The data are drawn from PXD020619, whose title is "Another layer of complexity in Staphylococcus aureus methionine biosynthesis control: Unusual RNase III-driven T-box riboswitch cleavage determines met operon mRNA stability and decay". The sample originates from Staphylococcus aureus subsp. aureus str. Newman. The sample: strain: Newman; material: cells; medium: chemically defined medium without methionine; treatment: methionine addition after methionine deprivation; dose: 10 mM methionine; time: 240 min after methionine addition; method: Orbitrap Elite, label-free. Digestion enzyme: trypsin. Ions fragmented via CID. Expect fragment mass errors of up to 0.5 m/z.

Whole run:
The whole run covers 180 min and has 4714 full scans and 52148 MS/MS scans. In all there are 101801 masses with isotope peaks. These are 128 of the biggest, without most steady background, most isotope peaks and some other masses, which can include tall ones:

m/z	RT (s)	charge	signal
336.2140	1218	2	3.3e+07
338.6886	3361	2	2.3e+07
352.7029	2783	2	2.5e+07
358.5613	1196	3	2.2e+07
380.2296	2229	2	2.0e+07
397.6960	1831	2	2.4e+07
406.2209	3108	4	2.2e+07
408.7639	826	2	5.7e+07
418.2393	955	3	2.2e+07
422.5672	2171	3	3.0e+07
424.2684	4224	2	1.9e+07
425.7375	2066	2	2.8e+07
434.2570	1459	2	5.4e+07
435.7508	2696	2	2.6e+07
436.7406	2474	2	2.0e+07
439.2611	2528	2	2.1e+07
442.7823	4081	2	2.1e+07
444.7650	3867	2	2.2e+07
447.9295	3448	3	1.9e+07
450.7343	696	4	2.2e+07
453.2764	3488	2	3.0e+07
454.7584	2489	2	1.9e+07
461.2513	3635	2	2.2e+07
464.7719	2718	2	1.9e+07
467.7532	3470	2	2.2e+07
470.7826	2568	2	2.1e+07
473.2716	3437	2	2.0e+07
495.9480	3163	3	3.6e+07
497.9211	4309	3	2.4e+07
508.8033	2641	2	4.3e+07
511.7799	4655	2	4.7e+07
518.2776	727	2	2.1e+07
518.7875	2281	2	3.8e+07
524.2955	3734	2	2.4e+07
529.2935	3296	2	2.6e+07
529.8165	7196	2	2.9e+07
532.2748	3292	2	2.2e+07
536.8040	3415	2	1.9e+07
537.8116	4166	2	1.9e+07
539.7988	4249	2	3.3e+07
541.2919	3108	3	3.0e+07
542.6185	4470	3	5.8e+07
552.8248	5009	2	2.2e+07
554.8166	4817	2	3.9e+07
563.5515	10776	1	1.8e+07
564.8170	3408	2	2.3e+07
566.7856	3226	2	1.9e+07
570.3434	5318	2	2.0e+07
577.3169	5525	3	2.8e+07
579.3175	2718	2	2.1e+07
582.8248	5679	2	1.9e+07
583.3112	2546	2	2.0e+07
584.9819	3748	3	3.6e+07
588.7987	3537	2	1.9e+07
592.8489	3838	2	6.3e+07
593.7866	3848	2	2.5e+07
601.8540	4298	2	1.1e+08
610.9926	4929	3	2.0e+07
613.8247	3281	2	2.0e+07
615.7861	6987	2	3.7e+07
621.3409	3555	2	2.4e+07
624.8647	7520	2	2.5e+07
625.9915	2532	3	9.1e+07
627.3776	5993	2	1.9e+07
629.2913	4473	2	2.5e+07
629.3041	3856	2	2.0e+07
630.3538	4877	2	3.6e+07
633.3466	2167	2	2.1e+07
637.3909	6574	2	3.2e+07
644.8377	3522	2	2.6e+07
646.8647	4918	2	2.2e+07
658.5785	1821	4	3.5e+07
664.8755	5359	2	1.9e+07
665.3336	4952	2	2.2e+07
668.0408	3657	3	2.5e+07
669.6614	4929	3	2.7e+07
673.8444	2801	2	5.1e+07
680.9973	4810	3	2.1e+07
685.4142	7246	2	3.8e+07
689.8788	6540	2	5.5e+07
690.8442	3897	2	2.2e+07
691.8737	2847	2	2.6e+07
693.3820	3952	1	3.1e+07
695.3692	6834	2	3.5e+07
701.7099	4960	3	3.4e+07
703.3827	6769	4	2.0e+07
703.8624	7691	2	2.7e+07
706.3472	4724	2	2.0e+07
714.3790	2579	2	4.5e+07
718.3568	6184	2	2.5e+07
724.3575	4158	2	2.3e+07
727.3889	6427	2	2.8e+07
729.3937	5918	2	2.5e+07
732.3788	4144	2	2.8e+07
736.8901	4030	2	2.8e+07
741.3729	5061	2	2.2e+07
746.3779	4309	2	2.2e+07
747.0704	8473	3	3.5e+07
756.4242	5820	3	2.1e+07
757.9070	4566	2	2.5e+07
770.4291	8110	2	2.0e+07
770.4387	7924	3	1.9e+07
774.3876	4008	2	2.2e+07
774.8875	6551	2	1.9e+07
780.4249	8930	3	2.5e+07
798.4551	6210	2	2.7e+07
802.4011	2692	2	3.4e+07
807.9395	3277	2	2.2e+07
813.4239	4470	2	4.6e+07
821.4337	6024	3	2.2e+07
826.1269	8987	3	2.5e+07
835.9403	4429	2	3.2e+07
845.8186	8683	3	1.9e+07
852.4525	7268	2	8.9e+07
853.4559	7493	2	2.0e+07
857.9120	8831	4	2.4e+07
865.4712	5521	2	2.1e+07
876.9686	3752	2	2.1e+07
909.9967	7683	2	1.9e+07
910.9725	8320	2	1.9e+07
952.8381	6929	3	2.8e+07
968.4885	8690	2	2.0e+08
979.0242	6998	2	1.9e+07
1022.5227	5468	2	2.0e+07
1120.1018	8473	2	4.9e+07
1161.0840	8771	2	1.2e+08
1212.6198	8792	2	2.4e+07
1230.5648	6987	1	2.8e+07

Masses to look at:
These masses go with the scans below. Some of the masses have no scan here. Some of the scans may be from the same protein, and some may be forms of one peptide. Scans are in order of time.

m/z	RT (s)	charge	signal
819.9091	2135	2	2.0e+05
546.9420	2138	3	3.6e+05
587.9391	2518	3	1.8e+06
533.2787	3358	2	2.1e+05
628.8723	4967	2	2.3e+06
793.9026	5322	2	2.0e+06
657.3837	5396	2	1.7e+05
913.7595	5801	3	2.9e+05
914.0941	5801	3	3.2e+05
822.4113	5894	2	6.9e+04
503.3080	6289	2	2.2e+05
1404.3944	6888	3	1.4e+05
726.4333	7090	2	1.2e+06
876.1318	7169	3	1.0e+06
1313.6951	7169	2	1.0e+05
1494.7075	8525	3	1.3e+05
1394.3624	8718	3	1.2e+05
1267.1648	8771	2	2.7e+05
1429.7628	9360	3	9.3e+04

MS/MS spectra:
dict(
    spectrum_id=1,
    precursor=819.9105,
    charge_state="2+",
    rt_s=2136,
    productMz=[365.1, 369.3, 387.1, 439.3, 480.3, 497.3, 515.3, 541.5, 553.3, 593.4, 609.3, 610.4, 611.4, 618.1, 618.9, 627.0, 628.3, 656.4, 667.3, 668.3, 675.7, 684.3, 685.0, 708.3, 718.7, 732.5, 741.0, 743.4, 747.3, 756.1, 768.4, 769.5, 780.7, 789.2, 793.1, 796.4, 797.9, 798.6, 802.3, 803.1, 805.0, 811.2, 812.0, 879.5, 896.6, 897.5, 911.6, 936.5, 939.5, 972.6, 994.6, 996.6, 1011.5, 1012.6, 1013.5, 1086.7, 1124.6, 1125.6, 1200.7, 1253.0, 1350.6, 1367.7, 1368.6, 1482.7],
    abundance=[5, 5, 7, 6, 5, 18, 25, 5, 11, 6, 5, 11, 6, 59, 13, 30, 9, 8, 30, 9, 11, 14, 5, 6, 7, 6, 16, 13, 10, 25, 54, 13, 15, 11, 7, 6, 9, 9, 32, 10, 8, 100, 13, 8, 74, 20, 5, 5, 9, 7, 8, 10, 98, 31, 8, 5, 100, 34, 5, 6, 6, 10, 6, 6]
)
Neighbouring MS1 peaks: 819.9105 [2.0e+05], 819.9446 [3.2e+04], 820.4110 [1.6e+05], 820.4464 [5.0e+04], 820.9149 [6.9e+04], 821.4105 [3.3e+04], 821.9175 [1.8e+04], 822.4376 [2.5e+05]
Leading candidate: GTIDQIDKTNNTYR, confident
Assignments: b(4)-H2O = 369.3; b(4) = 387.1; y(3) = 439.3; b(5)-H2O = 497.3; b(5) = 515.3; y(4) = 553.3; b(6)-H2O = 610.4; y(10) 2+ = 627.0; b(6) = 628.3; y(5) = 667.3; y(5) iso1 = 668.3; y(11) 2+ = 684.3; y(12) 2+ = 741.0; b(7) = 743.4; y(6) = 768.4; y(6) iso1 = 769.5; p-H2O 2+ = 811.2; y(7)-NH3 = 879.5; y(7) = 896.6; y(7) iso1 = 897.5; b(9) = 972.6; y(8)-NH3 = 994.6; y(8) = 1011.5; y(8) iso1 = 1012.6; b(10) = 1086.7; y(9) = 1124.6; y(9) iso1 = 1125.6; b(11) = 1200.7; y(11) = 1367.7; y(11) iso1 = 1368.6

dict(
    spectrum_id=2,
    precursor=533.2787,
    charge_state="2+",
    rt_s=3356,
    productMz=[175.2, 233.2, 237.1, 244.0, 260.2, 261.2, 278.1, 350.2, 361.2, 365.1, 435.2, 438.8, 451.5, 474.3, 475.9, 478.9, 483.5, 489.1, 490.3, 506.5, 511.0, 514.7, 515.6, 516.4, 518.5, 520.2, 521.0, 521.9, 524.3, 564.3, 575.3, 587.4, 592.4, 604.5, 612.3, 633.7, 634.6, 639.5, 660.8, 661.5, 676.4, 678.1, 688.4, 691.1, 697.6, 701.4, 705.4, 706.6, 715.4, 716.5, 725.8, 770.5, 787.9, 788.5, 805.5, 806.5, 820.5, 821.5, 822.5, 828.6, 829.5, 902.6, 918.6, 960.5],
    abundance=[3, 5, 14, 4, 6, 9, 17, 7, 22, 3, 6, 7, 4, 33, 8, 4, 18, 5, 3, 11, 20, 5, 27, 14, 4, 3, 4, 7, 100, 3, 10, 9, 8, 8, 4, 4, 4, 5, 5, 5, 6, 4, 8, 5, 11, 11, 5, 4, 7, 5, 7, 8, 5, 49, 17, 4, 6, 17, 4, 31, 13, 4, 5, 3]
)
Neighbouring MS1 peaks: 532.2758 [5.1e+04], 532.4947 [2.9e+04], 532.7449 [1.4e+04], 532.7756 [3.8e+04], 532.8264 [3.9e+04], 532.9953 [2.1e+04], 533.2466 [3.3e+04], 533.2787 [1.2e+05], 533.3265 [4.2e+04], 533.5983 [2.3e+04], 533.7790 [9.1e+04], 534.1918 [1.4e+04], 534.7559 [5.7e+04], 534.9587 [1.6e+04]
Leading candidate: YNSNIIWR, confident
Assignments: y(1) = 175.2; b(2)-H2O = 260.2; b(2)-NH3 = 261.2; b(2) = 278.1; y(2) = 361.2; b(3) = 365.1; y(3) = 474.3; p-H2O 2+ = 524.3; a(5) = 564.3; b(5)-NH3 = 575.3; y(4) = 587.4; b(5) = 592.4; b(6)-NH3 = 688.4; y(5) = 701.4; b(6) = 705.4; y(6)-H2O = 770.5; y(6) = 788.5; y(7) = 902.6

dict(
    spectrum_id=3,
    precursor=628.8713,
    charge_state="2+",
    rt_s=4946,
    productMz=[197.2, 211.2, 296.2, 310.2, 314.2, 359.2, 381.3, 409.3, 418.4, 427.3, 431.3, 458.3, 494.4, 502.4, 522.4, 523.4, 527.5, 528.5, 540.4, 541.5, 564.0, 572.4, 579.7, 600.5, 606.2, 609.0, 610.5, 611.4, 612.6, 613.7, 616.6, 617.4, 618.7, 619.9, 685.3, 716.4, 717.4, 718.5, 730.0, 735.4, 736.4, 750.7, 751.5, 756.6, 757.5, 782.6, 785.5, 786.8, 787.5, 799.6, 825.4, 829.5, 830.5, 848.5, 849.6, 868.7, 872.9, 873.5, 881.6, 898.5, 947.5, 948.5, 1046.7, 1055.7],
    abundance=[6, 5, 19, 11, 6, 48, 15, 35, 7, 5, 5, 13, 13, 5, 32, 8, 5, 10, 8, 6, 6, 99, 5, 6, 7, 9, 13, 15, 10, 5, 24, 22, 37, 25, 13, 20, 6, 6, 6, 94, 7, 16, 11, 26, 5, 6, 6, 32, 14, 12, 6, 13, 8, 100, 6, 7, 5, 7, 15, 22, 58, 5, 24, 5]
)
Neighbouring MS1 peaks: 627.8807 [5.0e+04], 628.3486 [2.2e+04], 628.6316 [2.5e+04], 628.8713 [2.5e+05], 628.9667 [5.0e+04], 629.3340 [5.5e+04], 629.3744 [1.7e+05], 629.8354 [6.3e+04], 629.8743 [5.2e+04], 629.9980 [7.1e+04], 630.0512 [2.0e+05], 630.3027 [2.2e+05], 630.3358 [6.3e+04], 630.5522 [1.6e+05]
Leading candidate: LPVVLYNVPSR, confident
Assignments: b(2) = 211.2; b(3) = 310.2; y(3) = 359.2; a(4) = 381.3; b(4) = 409.3; y(4) = 458.3; b(5) = 522.4; b(5) iso1 = 523.4; y(5) = 572.4; b(6) = 685.3; y(6) = 735.4; y(6) iso1 = 736.4; b(7) = 799.6; y(7) = 848.5; y(7) iso1 = 849.6; b(8)-NH3 = 881.6; b(8) = 898.5; y(8) = 947.5; y(8) iso1 = 948.5; y(9) = 1046.7

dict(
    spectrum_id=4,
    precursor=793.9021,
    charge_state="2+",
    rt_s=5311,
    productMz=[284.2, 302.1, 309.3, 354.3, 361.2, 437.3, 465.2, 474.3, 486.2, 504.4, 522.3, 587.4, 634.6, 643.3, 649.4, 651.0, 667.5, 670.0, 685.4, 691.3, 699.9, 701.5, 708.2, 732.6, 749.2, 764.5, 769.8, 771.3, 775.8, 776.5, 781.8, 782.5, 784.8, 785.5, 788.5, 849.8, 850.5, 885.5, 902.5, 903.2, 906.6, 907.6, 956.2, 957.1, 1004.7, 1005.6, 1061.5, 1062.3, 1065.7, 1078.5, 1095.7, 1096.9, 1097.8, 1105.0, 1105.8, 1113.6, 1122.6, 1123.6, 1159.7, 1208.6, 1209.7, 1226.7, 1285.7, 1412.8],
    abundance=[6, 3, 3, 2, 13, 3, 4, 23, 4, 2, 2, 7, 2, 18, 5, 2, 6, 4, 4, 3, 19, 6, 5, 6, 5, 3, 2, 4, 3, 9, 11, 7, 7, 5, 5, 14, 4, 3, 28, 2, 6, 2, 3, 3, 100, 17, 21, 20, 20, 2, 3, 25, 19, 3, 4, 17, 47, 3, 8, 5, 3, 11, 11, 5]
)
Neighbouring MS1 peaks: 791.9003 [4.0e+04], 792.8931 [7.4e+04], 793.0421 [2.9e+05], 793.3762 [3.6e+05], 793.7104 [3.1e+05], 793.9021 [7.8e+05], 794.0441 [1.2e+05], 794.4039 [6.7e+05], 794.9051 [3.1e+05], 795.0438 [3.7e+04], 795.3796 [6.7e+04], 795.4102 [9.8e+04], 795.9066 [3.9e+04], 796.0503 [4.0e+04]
Relative to scan 2, the neutral mass is about 521.25 Da heavier. Shared peaks include that scan's y(2), y(3), y(4), y(5), y(6) and y(7). Moved by the same mass: that scan's b(5) to 1113.6 (b(10) here), b(6) to 1226.7 (b(11) here).
Leading candidate: STLYGYNSNIIWR, confident
Assignments: b(3)-H2O = 284.2; b(3) = 302.1; y(2) = 361.2; a(4) = 437.3; b(4) = 465.2; y(3) = 474.3; b(5)-H2O = 504.4; b(5) = 522.3; y(4) = 587.4; y(10) 2+ = 643.3; b(6)-H2O = 667.5; b(6) = 685.4; y(11) 2+ = 699.9; y(5) = 701.5; b(7)-NH3 = 782.5; y(6) = 788.5; y(7)-NH3 = 885.5; y(7) = 902.5; y(8) = 1065.7; b(10) = 1113.6; y(9) = 1122.6; y(9) iso1 = 1123.6; b(11)-H2O = 1208.6; b(11) = 1226.7; y(10) = 1285.7; b(12) = 1412.8

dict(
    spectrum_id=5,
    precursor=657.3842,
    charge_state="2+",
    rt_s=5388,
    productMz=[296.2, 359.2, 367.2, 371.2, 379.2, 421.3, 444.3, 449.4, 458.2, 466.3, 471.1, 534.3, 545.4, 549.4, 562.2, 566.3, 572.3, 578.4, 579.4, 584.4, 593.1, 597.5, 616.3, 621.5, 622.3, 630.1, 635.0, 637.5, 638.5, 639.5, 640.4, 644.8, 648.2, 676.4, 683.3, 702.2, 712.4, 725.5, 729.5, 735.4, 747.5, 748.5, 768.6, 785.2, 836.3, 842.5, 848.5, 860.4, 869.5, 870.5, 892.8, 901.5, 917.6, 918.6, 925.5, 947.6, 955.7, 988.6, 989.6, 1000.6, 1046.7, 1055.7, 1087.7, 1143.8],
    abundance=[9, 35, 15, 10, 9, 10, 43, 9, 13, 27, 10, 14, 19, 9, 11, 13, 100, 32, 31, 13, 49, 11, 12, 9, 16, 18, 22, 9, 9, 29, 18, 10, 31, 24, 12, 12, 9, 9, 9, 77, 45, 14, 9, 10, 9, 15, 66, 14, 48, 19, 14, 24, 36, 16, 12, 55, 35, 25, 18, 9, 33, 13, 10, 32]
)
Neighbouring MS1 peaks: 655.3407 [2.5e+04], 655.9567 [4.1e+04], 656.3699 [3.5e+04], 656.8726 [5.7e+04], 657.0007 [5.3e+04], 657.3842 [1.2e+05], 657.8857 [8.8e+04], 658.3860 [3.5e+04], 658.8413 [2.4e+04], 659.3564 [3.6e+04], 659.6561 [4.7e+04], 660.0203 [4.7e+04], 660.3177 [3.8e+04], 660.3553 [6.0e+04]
Compared with scan 3, this peptide measures about 57.03 Da heavier. Shared peaks include scan 3's y(3), y(4), y(5), y(6), y(7), y(8) and y(9). Shifted by that mass: scan 3's b(3) to 367.2, b(4) to 466.3, b(8) to 955.7.
Leading candidate: [+57.0215]-LPVVLYNVPSR, leaning
Assignments: y(3) = 359.2; b(3) = 367.2; y(4) = 458.2; b(4) = 466.3; y(5) = 572.3; p-H2O 2+ = 648.2; y(6) = 735.4; y(7) = 848.5; y(8) = 947.6; b(8) = 955.7; y(9) = 1046.7; y(10) = 1143.8

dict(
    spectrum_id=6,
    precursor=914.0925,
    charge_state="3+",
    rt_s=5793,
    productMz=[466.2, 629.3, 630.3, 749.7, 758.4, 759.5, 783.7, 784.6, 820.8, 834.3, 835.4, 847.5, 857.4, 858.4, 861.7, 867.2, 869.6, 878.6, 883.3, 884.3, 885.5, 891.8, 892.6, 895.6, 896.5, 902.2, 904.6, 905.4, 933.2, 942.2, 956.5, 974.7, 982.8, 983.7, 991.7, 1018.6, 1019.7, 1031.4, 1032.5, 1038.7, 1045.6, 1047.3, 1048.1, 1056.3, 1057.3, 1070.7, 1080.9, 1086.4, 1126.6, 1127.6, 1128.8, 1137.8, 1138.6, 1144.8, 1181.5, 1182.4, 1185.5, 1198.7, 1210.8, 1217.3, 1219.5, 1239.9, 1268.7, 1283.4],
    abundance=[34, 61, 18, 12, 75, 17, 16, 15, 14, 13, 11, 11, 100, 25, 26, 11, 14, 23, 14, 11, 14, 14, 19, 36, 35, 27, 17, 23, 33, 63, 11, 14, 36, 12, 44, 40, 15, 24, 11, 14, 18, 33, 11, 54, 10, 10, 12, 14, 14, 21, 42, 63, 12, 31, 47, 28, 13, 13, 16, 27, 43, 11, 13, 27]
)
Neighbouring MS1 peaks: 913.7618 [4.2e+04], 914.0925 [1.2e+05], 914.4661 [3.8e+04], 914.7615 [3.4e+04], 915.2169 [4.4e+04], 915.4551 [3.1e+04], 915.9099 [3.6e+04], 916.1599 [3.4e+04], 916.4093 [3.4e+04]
Leading candidate: RIDTNSFALYSGNDDNVVEYYQR isolated at M+1, fairly confident
Assignments: y(3) = 466.2; y(4) = 629.3; y(4) iso1 = 630.3; y(5) = 758.4; y(5) iso1 = 759.5; b(7) = 834.3; y(6) = 857.4; y(6) iso1 = 858.4; y(14) 2+ = 861.7; b(16)-H2O 2+ = 883.3; b(16) 2+ = 892.6; b(8) = 905.4; b(17) 2+ = 942.2; y(7) = 956.5; b(18) 2+ = 991.7; b(19) 2+ = 1056.3; y(18) 2+ = 1070.7; y(19) 2+ = 1127.6; b(20) 2+ = 1137.8; b(10) = 1181.5; b(10) iso1 = 1182.4; y(9) = 1185.5; b(21) 2+ = 1219.5; b(11) = 1268.7

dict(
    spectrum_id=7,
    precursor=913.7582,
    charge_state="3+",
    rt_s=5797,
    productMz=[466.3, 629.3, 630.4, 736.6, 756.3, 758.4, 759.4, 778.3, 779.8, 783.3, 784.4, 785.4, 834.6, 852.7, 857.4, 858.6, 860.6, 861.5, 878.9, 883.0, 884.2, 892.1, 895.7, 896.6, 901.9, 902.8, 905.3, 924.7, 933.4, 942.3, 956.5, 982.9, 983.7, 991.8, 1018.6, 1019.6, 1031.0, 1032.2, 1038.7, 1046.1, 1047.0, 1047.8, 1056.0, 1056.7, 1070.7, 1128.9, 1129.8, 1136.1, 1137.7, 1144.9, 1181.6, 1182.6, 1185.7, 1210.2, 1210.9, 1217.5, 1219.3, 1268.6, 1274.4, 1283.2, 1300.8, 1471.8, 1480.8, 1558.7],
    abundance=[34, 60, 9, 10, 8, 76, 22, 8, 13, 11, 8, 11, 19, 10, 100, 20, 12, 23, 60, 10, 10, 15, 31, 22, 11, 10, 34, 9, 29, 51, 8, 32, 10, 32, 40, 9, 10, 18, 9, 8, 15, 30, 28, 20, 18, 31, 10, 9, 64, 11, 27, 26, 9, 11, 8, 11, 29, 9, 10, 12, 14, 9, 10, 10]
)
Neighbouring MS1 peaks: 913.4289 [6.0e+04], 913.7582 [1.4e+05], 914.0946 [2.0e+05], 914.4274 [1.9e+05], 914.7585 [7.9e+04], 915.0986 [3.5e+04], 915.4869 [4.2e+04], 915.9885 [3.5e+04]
Leading candidate: RIDTNSFALYSGNDDNVVEYYQR, confident
Assignments: y(3) = 466.3; y(4) = 629.3; y(4) iso1 = 630.4; y(12) 2+ = 736.6; y(5) = 758.4; y(5) iso1 = 759.4; y(13) 2+ = 779.8; y(6) = 857.4; y(6) iso1 = 858.6; y(14) 2+ = 861.5; b(17) 2+ = 942.3; y(7) = 956.5; b(18)-H2O 2+ or b(18)-NH3 2+ = 982.9; b(18) 2+ = 991.8; b(9) = 1018.6; b(9) iso1 = 1019.6; b(19)-H2O 2+ = 1047.0; b(19) 2+ = 1056.0; y(18) 2+ or y(8) = 1070.7; b(20) 2+ = 1137.7; b(10) = 1181.6; y(9) = 1185.7; b(21)-H2O 2+ = 1210.2; b(21) 2+ = 1219.3; b(11) = 1268.6; b(22) 2+ or y(22)-H2O 2+ = 1283.2; y(12) = 1471.8; y(13) = 1558.7

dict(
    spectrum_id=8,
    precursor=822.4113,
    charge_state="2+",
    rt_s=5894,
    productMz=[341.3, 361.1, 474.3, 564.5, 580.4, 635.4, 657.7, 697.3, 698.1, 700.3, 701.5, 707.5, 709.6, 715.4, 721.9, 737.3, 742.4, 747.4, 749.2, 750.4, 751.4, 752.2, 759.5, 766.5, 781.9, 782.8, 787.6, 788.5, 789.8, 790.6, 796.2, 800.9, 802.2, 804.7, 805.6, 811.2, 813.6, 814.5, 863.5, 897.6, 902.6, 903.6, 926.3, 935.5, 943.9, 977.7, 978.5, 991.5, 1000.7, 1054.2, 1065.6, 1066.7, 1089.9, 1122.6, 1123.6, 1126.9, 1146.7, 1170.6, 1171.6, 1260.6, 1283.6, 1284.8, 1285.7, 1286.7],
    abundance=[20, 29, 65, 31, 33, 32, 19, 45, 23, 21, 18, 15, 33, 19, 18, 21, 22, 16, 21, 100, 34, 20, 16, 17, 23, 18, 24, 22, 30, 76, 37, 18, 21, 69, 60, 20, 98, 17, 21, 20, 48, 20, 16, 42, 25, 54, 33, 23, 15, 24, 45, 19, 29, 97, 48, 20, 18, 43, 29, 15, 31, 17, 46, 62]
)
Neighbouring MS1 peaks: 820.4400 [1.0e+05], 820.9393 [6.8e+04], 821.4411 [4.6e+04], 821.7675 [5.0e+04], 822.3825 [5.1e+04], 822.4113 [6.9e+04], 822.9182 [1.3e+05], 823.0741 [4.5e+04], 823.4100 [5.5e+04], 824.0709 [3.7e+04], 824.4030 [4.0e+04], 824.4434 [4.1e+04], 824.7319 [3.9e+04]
Compared with scan 4, this peptide measures about 57.02 Da heavier. Recurring here: that scan's y(2), y(3), y(7), y(8), y(9) and y(10). Shifted by that mass: scan 4's b(6) to 742.4, b(10) to 1170.6, b(11) to 1283.6.
Leading candidate: [+57.0215]-STLYGYNSNIIWR, leaning
Assignments: b(3)-H2O = 341.3; y(2) = 361.1; y(3) = 474.3; b(6) = 742.4; y(12) 2+ = 750.4; p-H2O 2+ = 813.6; y(7) = 902.6; y(7) iso1 = 903.6; b(8)-NH3 = 926.3; y(8) = 1065.6; y(8) iso1 = 1066.7; y(9) = 1122.6; y(9) iso1 = 1123.6; b(10) = 1170.6; b(10) iso1 = 1171.6; b(11) = 1283.6; b(11) iso1 = 1284.8; y(10) = 1285.7

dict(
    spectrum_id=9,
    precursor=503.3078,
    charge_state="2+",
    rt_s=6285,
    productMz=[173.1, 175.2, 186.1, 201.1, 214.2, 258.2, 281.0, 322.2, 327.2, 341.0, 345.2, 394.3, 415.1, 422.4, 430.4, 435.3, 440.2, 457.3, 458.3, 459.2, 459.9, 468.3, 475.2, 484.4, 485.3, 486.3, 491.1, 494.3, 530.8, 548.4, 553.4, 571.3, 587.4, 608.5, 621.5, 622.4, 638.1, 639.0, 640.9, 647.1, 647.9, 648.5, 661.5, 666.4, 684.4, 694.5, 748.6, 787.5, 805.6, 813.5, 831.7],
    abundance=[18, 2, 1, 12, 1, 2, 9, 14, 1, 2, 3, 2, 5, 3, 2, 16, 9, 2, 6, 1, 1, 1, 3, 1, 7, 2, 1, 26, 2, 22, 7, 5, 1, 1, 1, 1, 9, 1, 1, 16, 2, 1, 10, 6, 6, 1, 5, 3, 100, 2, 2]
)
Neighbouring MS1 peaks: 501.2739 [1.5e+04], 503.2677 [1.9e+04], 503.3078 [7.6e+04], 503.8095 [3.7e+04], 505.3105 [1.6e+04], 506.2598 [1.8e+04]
Leading candidate: SIGSLLLFR, tentative; or SLGSLLLFR, tentative
Leucine and isoleucine cannot be told apart here.
Assignments (first sequence): a(2) = 173.1; b(2) = 201.1; y(2) = 322.2; b(4) = 345.2; y(3) = 435.3; b(5)-H2O = 440.2; b(5) = 458.3; b(5) iso1 = 459.2; p-H2O 2+ = 494.3; y(4) = 548.4; b(6)-H2O = 553.4; b(6) = 571.3; y(5) = 661.5; b(7)-H2O = 666.4; b(7) = 684.4; y(6) = 748.6; y(7)-H2O = 787.5; y(7) = 805.6

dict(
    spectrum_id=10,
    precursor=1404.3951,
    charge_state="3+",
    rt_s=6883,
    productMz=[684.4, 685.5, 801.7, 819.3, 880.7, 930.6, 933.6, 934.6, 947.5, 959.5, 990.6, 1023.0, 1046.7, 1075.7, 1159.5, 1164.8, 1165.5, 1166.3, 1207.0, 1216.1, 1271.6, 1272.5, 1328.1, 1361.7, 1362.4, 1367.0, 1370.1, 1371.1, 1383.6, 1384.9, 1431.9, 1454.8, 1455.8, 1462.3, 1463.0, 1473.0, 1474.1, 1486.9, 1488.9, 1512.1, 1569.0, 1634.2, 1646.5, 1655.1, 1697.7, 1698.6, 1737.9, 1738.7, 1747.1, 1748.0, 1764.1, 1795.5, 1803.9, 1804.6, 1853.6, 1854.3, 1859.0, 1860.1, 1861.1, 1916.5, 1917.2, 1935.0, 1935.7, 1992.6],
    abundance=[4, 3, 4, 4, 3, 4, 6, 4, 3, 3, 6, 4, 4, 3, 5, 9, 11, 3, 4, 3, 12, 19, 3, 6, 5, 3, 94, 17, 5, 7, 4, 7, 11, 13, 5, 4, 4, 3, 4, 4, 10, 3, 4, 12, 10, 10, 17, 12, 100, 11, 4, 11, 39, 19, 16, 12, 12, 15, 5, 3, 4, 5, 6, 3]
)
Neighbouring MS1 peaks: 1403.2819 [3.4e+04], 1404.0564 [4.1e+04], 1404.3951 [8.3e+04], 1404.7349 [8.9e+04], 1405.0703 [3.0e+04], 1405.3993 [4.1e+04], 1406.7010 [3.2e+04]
Leading candidate: QTIYVNPSGDNVIAPVLTGNLK[+58.0055]PNTDSNALIDQQNTSIK, leaning
Assignments: y(8) = 933.6; y(8) iso1 = 934.6; y(18) 2+ = 1023.0; y(9) = 1046.7; y(10) = 1159.5; y(21) 2+ = 1165.5; b(12)-NH3 = 1271.6; y(23) 2+ = 1272.5; y(25) 2+ = 1370.1; y(13) = 1431.9; b(14)-H2O = 1454.8; b(14)-NH3 = 1455.8; y(27) 2+ = 1462.3; y(28) 2+ = 1512.1; y(29) 2+ = 1569.0; y(31) 2+ = 1655.1; b(32) 2+ = 1697.7; y(33)-H2O 2+ = 1737.9; y(33) 2+ = 1747.1; y(34) 2+ = 1803.9; y(35) 2+ = 1853.6; y(17) = 1859.0; y(17) iso1 = 1860.1; y(36) 2+ = 1935.0

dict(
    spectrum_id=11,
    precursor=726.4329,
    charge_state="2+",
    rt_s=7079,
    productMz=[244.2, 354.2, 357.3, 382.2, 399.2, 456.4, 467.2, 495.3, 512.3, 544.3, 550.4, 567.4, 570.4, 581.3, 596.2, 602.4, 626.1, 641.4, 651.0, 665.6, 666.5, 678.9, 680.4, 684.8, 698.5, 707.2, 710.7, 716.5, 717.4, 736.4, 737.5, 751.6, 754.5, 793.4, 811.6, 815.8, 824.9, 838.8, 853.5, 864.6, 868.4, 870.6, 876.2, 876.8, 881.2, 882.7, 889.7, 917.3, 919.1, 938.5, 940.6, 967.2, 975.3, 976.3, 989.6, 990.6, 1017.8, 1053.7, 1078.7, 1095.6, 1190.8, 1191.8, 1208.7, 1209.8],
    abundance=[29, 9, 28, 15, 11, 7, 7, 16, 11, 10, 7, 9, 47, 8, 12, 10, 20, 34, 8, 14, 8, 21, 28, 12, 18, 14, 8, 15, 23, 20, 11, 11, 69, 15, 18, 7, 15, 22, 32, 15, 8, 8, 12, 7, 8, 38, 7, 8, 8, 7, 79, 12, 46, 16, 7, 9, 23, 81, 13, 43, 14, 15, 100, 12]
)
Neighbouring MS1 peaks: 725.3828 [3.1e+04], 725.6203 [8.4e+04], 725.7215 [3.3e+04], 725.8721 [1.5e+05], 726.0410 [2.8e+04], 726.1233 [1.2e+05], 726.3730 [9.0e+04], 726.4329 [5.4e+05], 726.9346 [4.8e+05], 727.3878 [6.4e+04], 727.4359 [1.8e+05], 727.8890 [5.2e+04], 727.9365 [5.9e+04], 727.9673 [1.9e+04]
Leading candidate: GGQGVISVIANVIPK, confident
Assignments: y(2) = 244.2; y(3) = 357.3; b(5)-NH3 = 382.2; b(5) = 399.2; y(4) = 456.4; b(6)-NH3 = 495.3; b(6) = 512.3; y(5) = 570.4; b(7)-H2O = 581.3; y(6) = 641.4; b(8)-H2O = 680.4; p-H2O 2+ = 717.4; y(7)-H2O = 736.4; y(7) = 754.5; b(9)-H2O = 793.4; b(9) = 811.6; y(8) = 853.5; b(10) = 882.7; y(9) = 940.6; y(10) = 1053.7; b(12)-NH3 = 1078.7; b(12) = 1095.6; b(13)-H2O = 1190.8; y(12)-H2O or b(13)-NH3 = 1191.8; b(13) = 1208.7; y(12) = 1209.8

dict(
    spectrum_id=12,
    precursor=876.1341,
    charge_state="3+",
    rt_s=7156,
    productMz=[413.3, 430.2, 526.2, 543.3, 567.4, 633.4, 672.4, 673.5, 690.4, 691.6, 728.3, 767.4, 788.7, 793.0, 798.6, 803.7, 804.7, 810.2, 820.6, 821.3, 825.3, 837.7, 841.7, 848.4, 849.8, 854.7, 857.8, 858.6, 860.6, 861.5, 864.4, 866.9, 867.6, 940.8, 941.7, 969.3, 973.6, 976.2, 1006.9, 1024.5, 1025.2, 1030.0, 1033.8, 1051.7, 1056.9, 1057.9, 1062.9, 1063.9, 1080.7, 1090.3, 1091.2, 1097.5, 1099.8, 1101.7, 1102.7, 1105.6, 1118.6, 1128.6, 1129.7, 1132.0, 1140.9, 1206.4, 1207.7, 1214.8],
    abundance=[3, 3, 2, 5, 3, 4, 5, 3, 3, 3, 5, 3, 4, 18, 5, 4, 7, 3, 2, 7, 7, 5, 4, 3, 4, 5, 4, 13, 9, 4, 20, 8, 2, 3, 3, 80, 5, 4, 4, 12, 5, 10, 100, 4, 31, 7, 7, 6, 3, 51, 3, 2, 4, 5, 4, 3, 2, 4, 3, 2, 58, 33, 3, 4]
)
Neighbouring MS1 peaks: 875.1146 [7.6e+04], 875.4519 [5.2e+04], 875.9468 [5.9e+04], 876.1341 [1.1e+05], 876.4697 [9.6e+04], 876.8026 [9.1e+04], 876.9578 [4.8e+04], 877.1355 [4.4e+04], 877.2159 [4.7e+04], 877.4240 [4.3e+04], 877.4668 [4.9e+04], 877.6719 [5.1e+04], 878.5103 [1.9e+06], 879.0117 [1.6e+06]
Leading candidate: TNMTIEPETVEILSQHPYIVALK, fairly confident
Assignments: b(6) = 690.4; y(17) 2+ = 969.3; y(18)-H2O 2+ = 1024.5; y(18) 2+ = 1033.8; y(19) 2+ = 1090.3; y(20) 2+ = 1140.9; y(21) 2+ = 1206.4

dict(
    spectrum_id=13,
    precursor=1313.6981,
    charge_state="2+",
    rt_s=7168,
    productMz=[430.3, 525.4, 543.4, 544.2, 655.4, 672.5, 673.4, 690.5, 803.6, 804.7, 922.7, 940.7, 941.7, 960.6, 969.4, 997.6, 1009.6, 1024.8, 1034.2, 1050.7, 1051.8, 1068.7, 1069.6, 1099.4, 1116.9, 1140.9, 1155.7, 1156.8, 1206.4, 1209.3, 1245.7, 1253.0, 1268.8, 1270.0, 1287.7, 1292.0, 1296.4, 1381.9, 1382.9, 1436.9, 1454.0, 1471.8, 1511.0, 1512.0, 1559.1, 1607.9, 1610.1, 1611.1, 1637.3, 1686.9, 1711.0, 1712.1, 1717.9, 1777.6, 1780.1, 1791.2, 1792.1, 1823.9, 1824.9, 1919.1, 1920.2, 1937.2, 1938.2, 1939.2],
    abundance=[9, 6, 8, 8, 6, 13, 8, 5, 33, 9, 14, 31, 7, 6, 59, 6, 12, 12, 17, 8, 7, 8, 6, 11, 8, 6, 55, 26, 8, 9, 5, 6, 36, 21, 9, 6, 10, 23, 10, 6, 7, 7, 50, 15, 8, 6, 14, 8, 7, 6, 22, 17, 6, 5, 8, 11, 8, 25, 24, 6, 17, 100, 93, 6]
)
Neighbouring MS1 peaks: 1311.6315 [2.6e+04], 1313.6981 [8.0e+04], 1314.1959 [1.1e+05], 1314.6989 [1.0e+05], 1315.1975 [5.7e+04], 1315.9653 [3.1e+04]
Same neutral mass as scan 12, in a different charge state and at about the same time. Shared peaks include that scan's b(6), y(17) 2+, y(20) 2+ and y(21) 2+.
Leading candidate: TNMTIEPETVEILSQHPYIVALK, confident
Assignments: y(4) or b(4)-H2O = 430.3; y(5)-H2O = 525.4; b(6)-H2O = 672.5; b(6) = 690.5; y(7) = 803.6; y(7) iso1 = 804.7; y(8)-H2O = 922.7; y(8) = 940.7; y(8) iso1 = 941.7; y(17) 2+ = 969.4; y(18)-H2O 2+ = 1024.8; y(9)-H2O = 1050.7; y(9) = 1068.7; y(9) iso1 = 1069.6; b(19) 2+ or b(10)-NH3 = 1099.4; y(20) 2+ = 1140.9; y(10) = 1155.7; y(10) iso1 = 1156.8; y(21) 2+ = 1206.4; b(11) = 1245.7; y(11) = 1268.8; y(11) iso1 = 1270.0; y(12) = 1381.9; y(12) iso1 = 1382.9; b(13) = 1471.8; y(13) = 1511.0; y(13) iso1 = 1512.0; y(14) = 1610.1; y(14) iso1 = 1611.1; b(15) = 1686.9; y(15) = 1711.0; y(15) iso1 = 1712.1; b(16) = 1823.9; b(16) iso1 = 1824.9; y(17)-H2O = 1919.1; y(17)-NH3 = 1920.2; y(17) = 1937.2; y(17) iso1 = 1938.2

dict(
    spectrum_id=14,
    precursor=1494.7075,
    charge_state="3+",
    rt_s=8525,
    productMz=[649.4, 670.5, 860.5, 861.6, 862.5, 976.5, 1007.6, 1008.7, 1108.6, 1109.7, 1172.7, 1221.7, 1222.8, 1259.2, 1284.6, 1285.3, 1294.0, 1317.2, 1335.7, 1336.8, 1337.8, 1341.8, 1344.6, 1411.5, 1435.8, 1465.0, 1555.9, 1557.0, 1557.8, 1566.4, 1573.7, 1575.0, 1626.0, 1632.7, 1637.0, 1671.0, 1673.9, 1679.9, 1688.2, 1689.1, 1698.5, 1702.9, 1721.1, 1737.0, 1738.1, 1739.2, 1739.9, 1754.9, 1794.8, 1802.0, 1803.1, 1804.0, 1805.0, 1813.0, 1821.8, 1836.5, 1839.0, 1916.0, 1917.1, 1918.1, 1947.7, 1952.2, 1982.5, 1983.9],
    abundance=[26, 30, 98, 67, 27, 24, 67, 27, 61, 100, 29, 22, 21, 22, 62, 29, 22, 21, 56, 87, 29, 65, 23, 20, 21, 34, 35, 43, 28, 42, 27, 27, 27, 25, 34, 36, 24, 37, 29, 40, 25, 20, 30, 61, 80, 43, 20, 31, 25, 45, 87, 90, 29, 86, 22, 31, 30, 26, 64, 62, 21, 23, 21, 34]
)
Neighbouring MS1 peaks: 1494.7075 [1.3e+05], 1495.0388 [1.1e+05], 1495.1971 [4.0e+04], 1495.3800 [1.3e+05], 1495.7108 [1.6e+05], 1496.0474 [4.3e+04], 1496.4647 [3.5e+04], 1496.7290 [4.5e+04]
Leading candidate: VYKVDNAADLSESYFVNPENFEDVTNSVNITFPNPNQYK, fairly confident
Assignments: y(5) = 649.4; y(7) = 860.5; b(9) = 976.5; y(8) = 1007.6; y(8) iso1 = 1008.7; y(9) = 1108.6; y(10) = 1221.7; y(10) iso1 = 1222.8; y(22) 2+ = 1284.6; y(11) = 1335.7; b(14) = 1555.9; b(30) 2+ = 1688.2; b(15) = 1702.9; y(15) = 1737.0; b(16) = 1802.0; b(17) = 1916.0

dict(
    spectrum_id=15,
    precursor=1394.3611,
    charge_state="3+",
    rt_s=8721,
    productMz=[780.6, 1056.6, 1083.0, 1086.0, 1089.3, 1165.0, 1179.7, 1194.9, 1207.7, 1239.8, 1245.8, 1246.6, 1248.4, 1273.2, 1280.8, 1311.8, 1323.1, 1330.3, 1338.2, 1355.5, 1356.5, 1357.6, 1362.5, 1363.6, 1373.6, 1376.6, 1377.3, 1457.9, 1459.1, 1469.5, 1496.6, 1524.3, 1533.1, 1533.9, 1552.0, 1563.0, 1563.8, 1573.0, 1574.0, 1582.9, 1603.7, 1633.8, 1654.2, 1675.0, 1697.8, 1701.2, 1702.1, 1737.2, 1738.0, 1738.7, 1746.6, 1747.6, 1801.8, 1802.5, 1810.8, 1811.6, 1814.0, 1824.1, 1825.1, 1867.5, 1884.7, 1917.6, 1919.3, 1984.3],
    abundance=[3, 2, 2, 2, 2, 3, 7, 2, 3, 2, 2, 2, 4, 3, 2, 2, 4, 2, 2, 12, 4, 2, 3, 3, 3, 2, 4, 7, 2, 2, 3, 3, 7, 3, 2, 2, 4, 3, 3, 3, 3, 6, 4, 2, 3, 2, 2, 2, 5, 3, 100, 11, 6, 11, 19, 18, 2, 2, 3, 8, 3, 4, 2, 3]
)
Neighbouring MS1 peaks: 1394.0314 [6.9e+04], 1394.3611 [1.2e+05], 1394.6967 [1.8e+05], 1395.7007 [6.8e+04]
Against scan 12, the neutral mass is about 1554.68 Da heavier. Shifted by that mass, divided by the ion's charge: scan 12's y(17) 2+ to 1746.6 (y(30) 2+ here), y(18) 2+ to 1810.8 (y(31) 2+ here), y(19) 2+ to 1867.5 (y(32) 2+ here).
Leading candidate: TNMTIEPETVEILSQHPYIVALKDATN[+0.9840]DFEYLEEVK, leaning; or TNMTIEPETVEILSQ[+0.9840]HPYIVALKDATNDFEYLEEVK, doubtful
The peaks do not settle the modification site.
Assignments (first sequence): y(8) = 1056.6; y(20) 2+ = 1179.7; y(21) 2+ = 1248.4; y(23) 2+ = 1355.5; y(27) 2+ = 1582.9; y(29) 2+ = 1697.8; y(30) 2+ = 1746.6; y(31) 2+ = 1810.8; y(32) 2+ = 1867.5

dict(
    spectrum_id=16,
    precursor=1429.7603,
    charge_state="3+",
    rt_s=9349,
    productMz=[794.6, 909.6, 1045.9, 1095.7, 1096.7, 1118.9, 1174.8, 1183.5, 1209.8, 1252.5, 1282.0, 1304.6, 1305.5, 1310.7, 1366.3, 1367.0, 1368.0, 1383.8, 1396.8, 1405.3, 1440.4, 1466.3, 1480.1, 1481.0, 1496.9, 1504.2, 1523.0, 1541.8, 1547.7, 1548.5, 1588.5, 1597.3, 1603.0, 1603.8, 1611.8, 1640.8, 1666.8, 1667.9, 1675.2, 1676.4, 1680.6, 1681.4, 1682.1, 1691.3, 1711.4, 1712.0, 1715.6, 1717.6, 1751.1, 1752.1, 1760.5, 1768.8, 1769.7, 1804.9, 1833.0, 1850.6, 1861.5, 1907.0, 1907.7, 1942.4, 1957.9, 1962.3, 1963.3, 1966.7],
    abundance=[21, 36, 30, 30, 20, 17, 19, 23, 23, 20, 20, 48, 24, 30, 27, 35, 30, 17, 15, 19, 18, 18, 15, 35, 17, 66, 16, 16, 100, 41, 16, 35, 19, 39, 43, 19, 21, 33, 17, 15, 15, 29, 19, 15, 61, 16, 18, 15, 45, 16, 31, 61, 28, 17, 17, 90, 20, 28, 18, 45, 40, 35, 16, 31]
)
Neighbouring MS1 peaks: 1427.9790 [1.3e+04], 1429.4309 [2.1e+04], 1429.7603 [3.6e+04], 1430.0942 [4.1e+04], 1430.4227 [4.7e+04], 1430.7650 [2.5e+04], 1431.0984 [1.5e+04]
Leading candidate: EFQALYDAQQSGLDIQDQ[+0.9840]FKPIGTLLSALSVDINPIPIK, doubtful; or EFQALYDAQQSGLDIQ[+0.9840]DQFKPIGTLLSALSVDINPIPIK, doubtful; or EFQALYDAQQSGLDIQDQFKPIGTLLSALSVDIN[+0.9840]PIPIK, doubtful
The peaks do not settle the modification site.
Assignments (first sequence): y(7) = 794.6; y(8) = 909.6; y(10) = 1095.7; y(10) iso1 = 1096.7; y(21) 2+ = 1118.9; y(22) 2+ = 1183.5; y(24) 2+ = 1304.6; a(12) = 1310.7; y(13) = 1367.0; y(13) iso1 = 1368.0; y(14) = 1480.1; y(28) 2+ = 1504.2; y(29) 2+ = 1547.7; b(29) 2+ = 1597.3; y(30) 2+ = 1611.8; b(30) 2+ = 1640.8; y(32) 2+ = 1711.4; y(17) = 1751.1; y(17) iso1 = 1752.1; y(33) 2+ = 1768.8; y(35) 2+ = 1907.0; y(36) 2+ = 1942.4

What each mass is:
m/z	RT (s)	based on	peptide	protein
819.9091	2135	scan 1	GTIDQIDKTNNTYR	clfA
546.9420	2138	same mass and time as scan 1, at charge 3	GTIDQIDKTNNTYR	clfA
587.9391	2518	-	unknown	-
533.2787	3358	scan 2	YNSNIIWR	clfA
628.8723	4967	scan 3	LPVVLYNVPSR	dapA
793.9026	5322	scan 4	STLYGYNSNIIWR	clfA
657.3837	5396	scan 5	[+57.0215]-LPVVLYNVPSR (uncertain)	dapA, if the peptide is right
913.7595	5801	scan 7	RIDTNSFALYSGNDDNVVEYYQR	dapA
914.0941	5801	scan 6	RIDTNSFALYSGNDDNVVEYYQR isolated at M+1	dapA
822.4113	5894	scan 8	[+57.0215]-STLYGYNSNIIWR (uncertain)	clfA, if the peptide is right
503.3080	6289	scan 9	SIGSLLLFR (I or L uncertain)	clfA
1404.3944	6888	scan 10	QTIYVNPSGDNVIAPVLTGNLK[+58.0055]PNTDSNALIDQQNTSIK (uncertain)	clfA, if the peptide is right
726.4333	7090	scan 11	GGQGVISVIANVIPK	dapA
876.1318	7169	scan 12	TNMTIEPETVEILSQHPYIVALK	dapA
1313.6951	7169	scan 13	TNMTIEPETVEILSQHPYIVALK	dapA
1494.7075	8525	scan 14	VYKVDNAADLSESYFVNPENFEDVTNSVNITFPNPNQYK	clfA
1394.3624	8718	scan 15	TNMTIEPETVEILSQHPYIVALKDATN[+0.9840]DFEYLEEVK (uncertain)	dapA, if the peptide is right
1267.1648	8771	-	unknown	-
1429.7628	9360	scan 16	EFQALYDAQQSGLDIQDQ[+0.9840]FKPIGTLLSALSVDINPIPIK (only a guess)	dapA, if the peptide is right

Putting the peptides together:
- Scans 1, 2, 4, 9 and 14: 5 peptides of Clumping factor A (clfA, Q53653). These scans cover residues 382-395, 435-473, 507-519 and 916-924 of its 933 residues. Scans 8 and 10 may belong here too.
- Scans 3, 6, 7, 11, 12 and 13: 4 peptides of 4-hydroxy-tetrahydrodipicolinate synthase (dapA, A6QGU6). These scans cover residues 130-163 and 178-215 of its 295 residues. Scans 5, 15 and 16 may belong here too.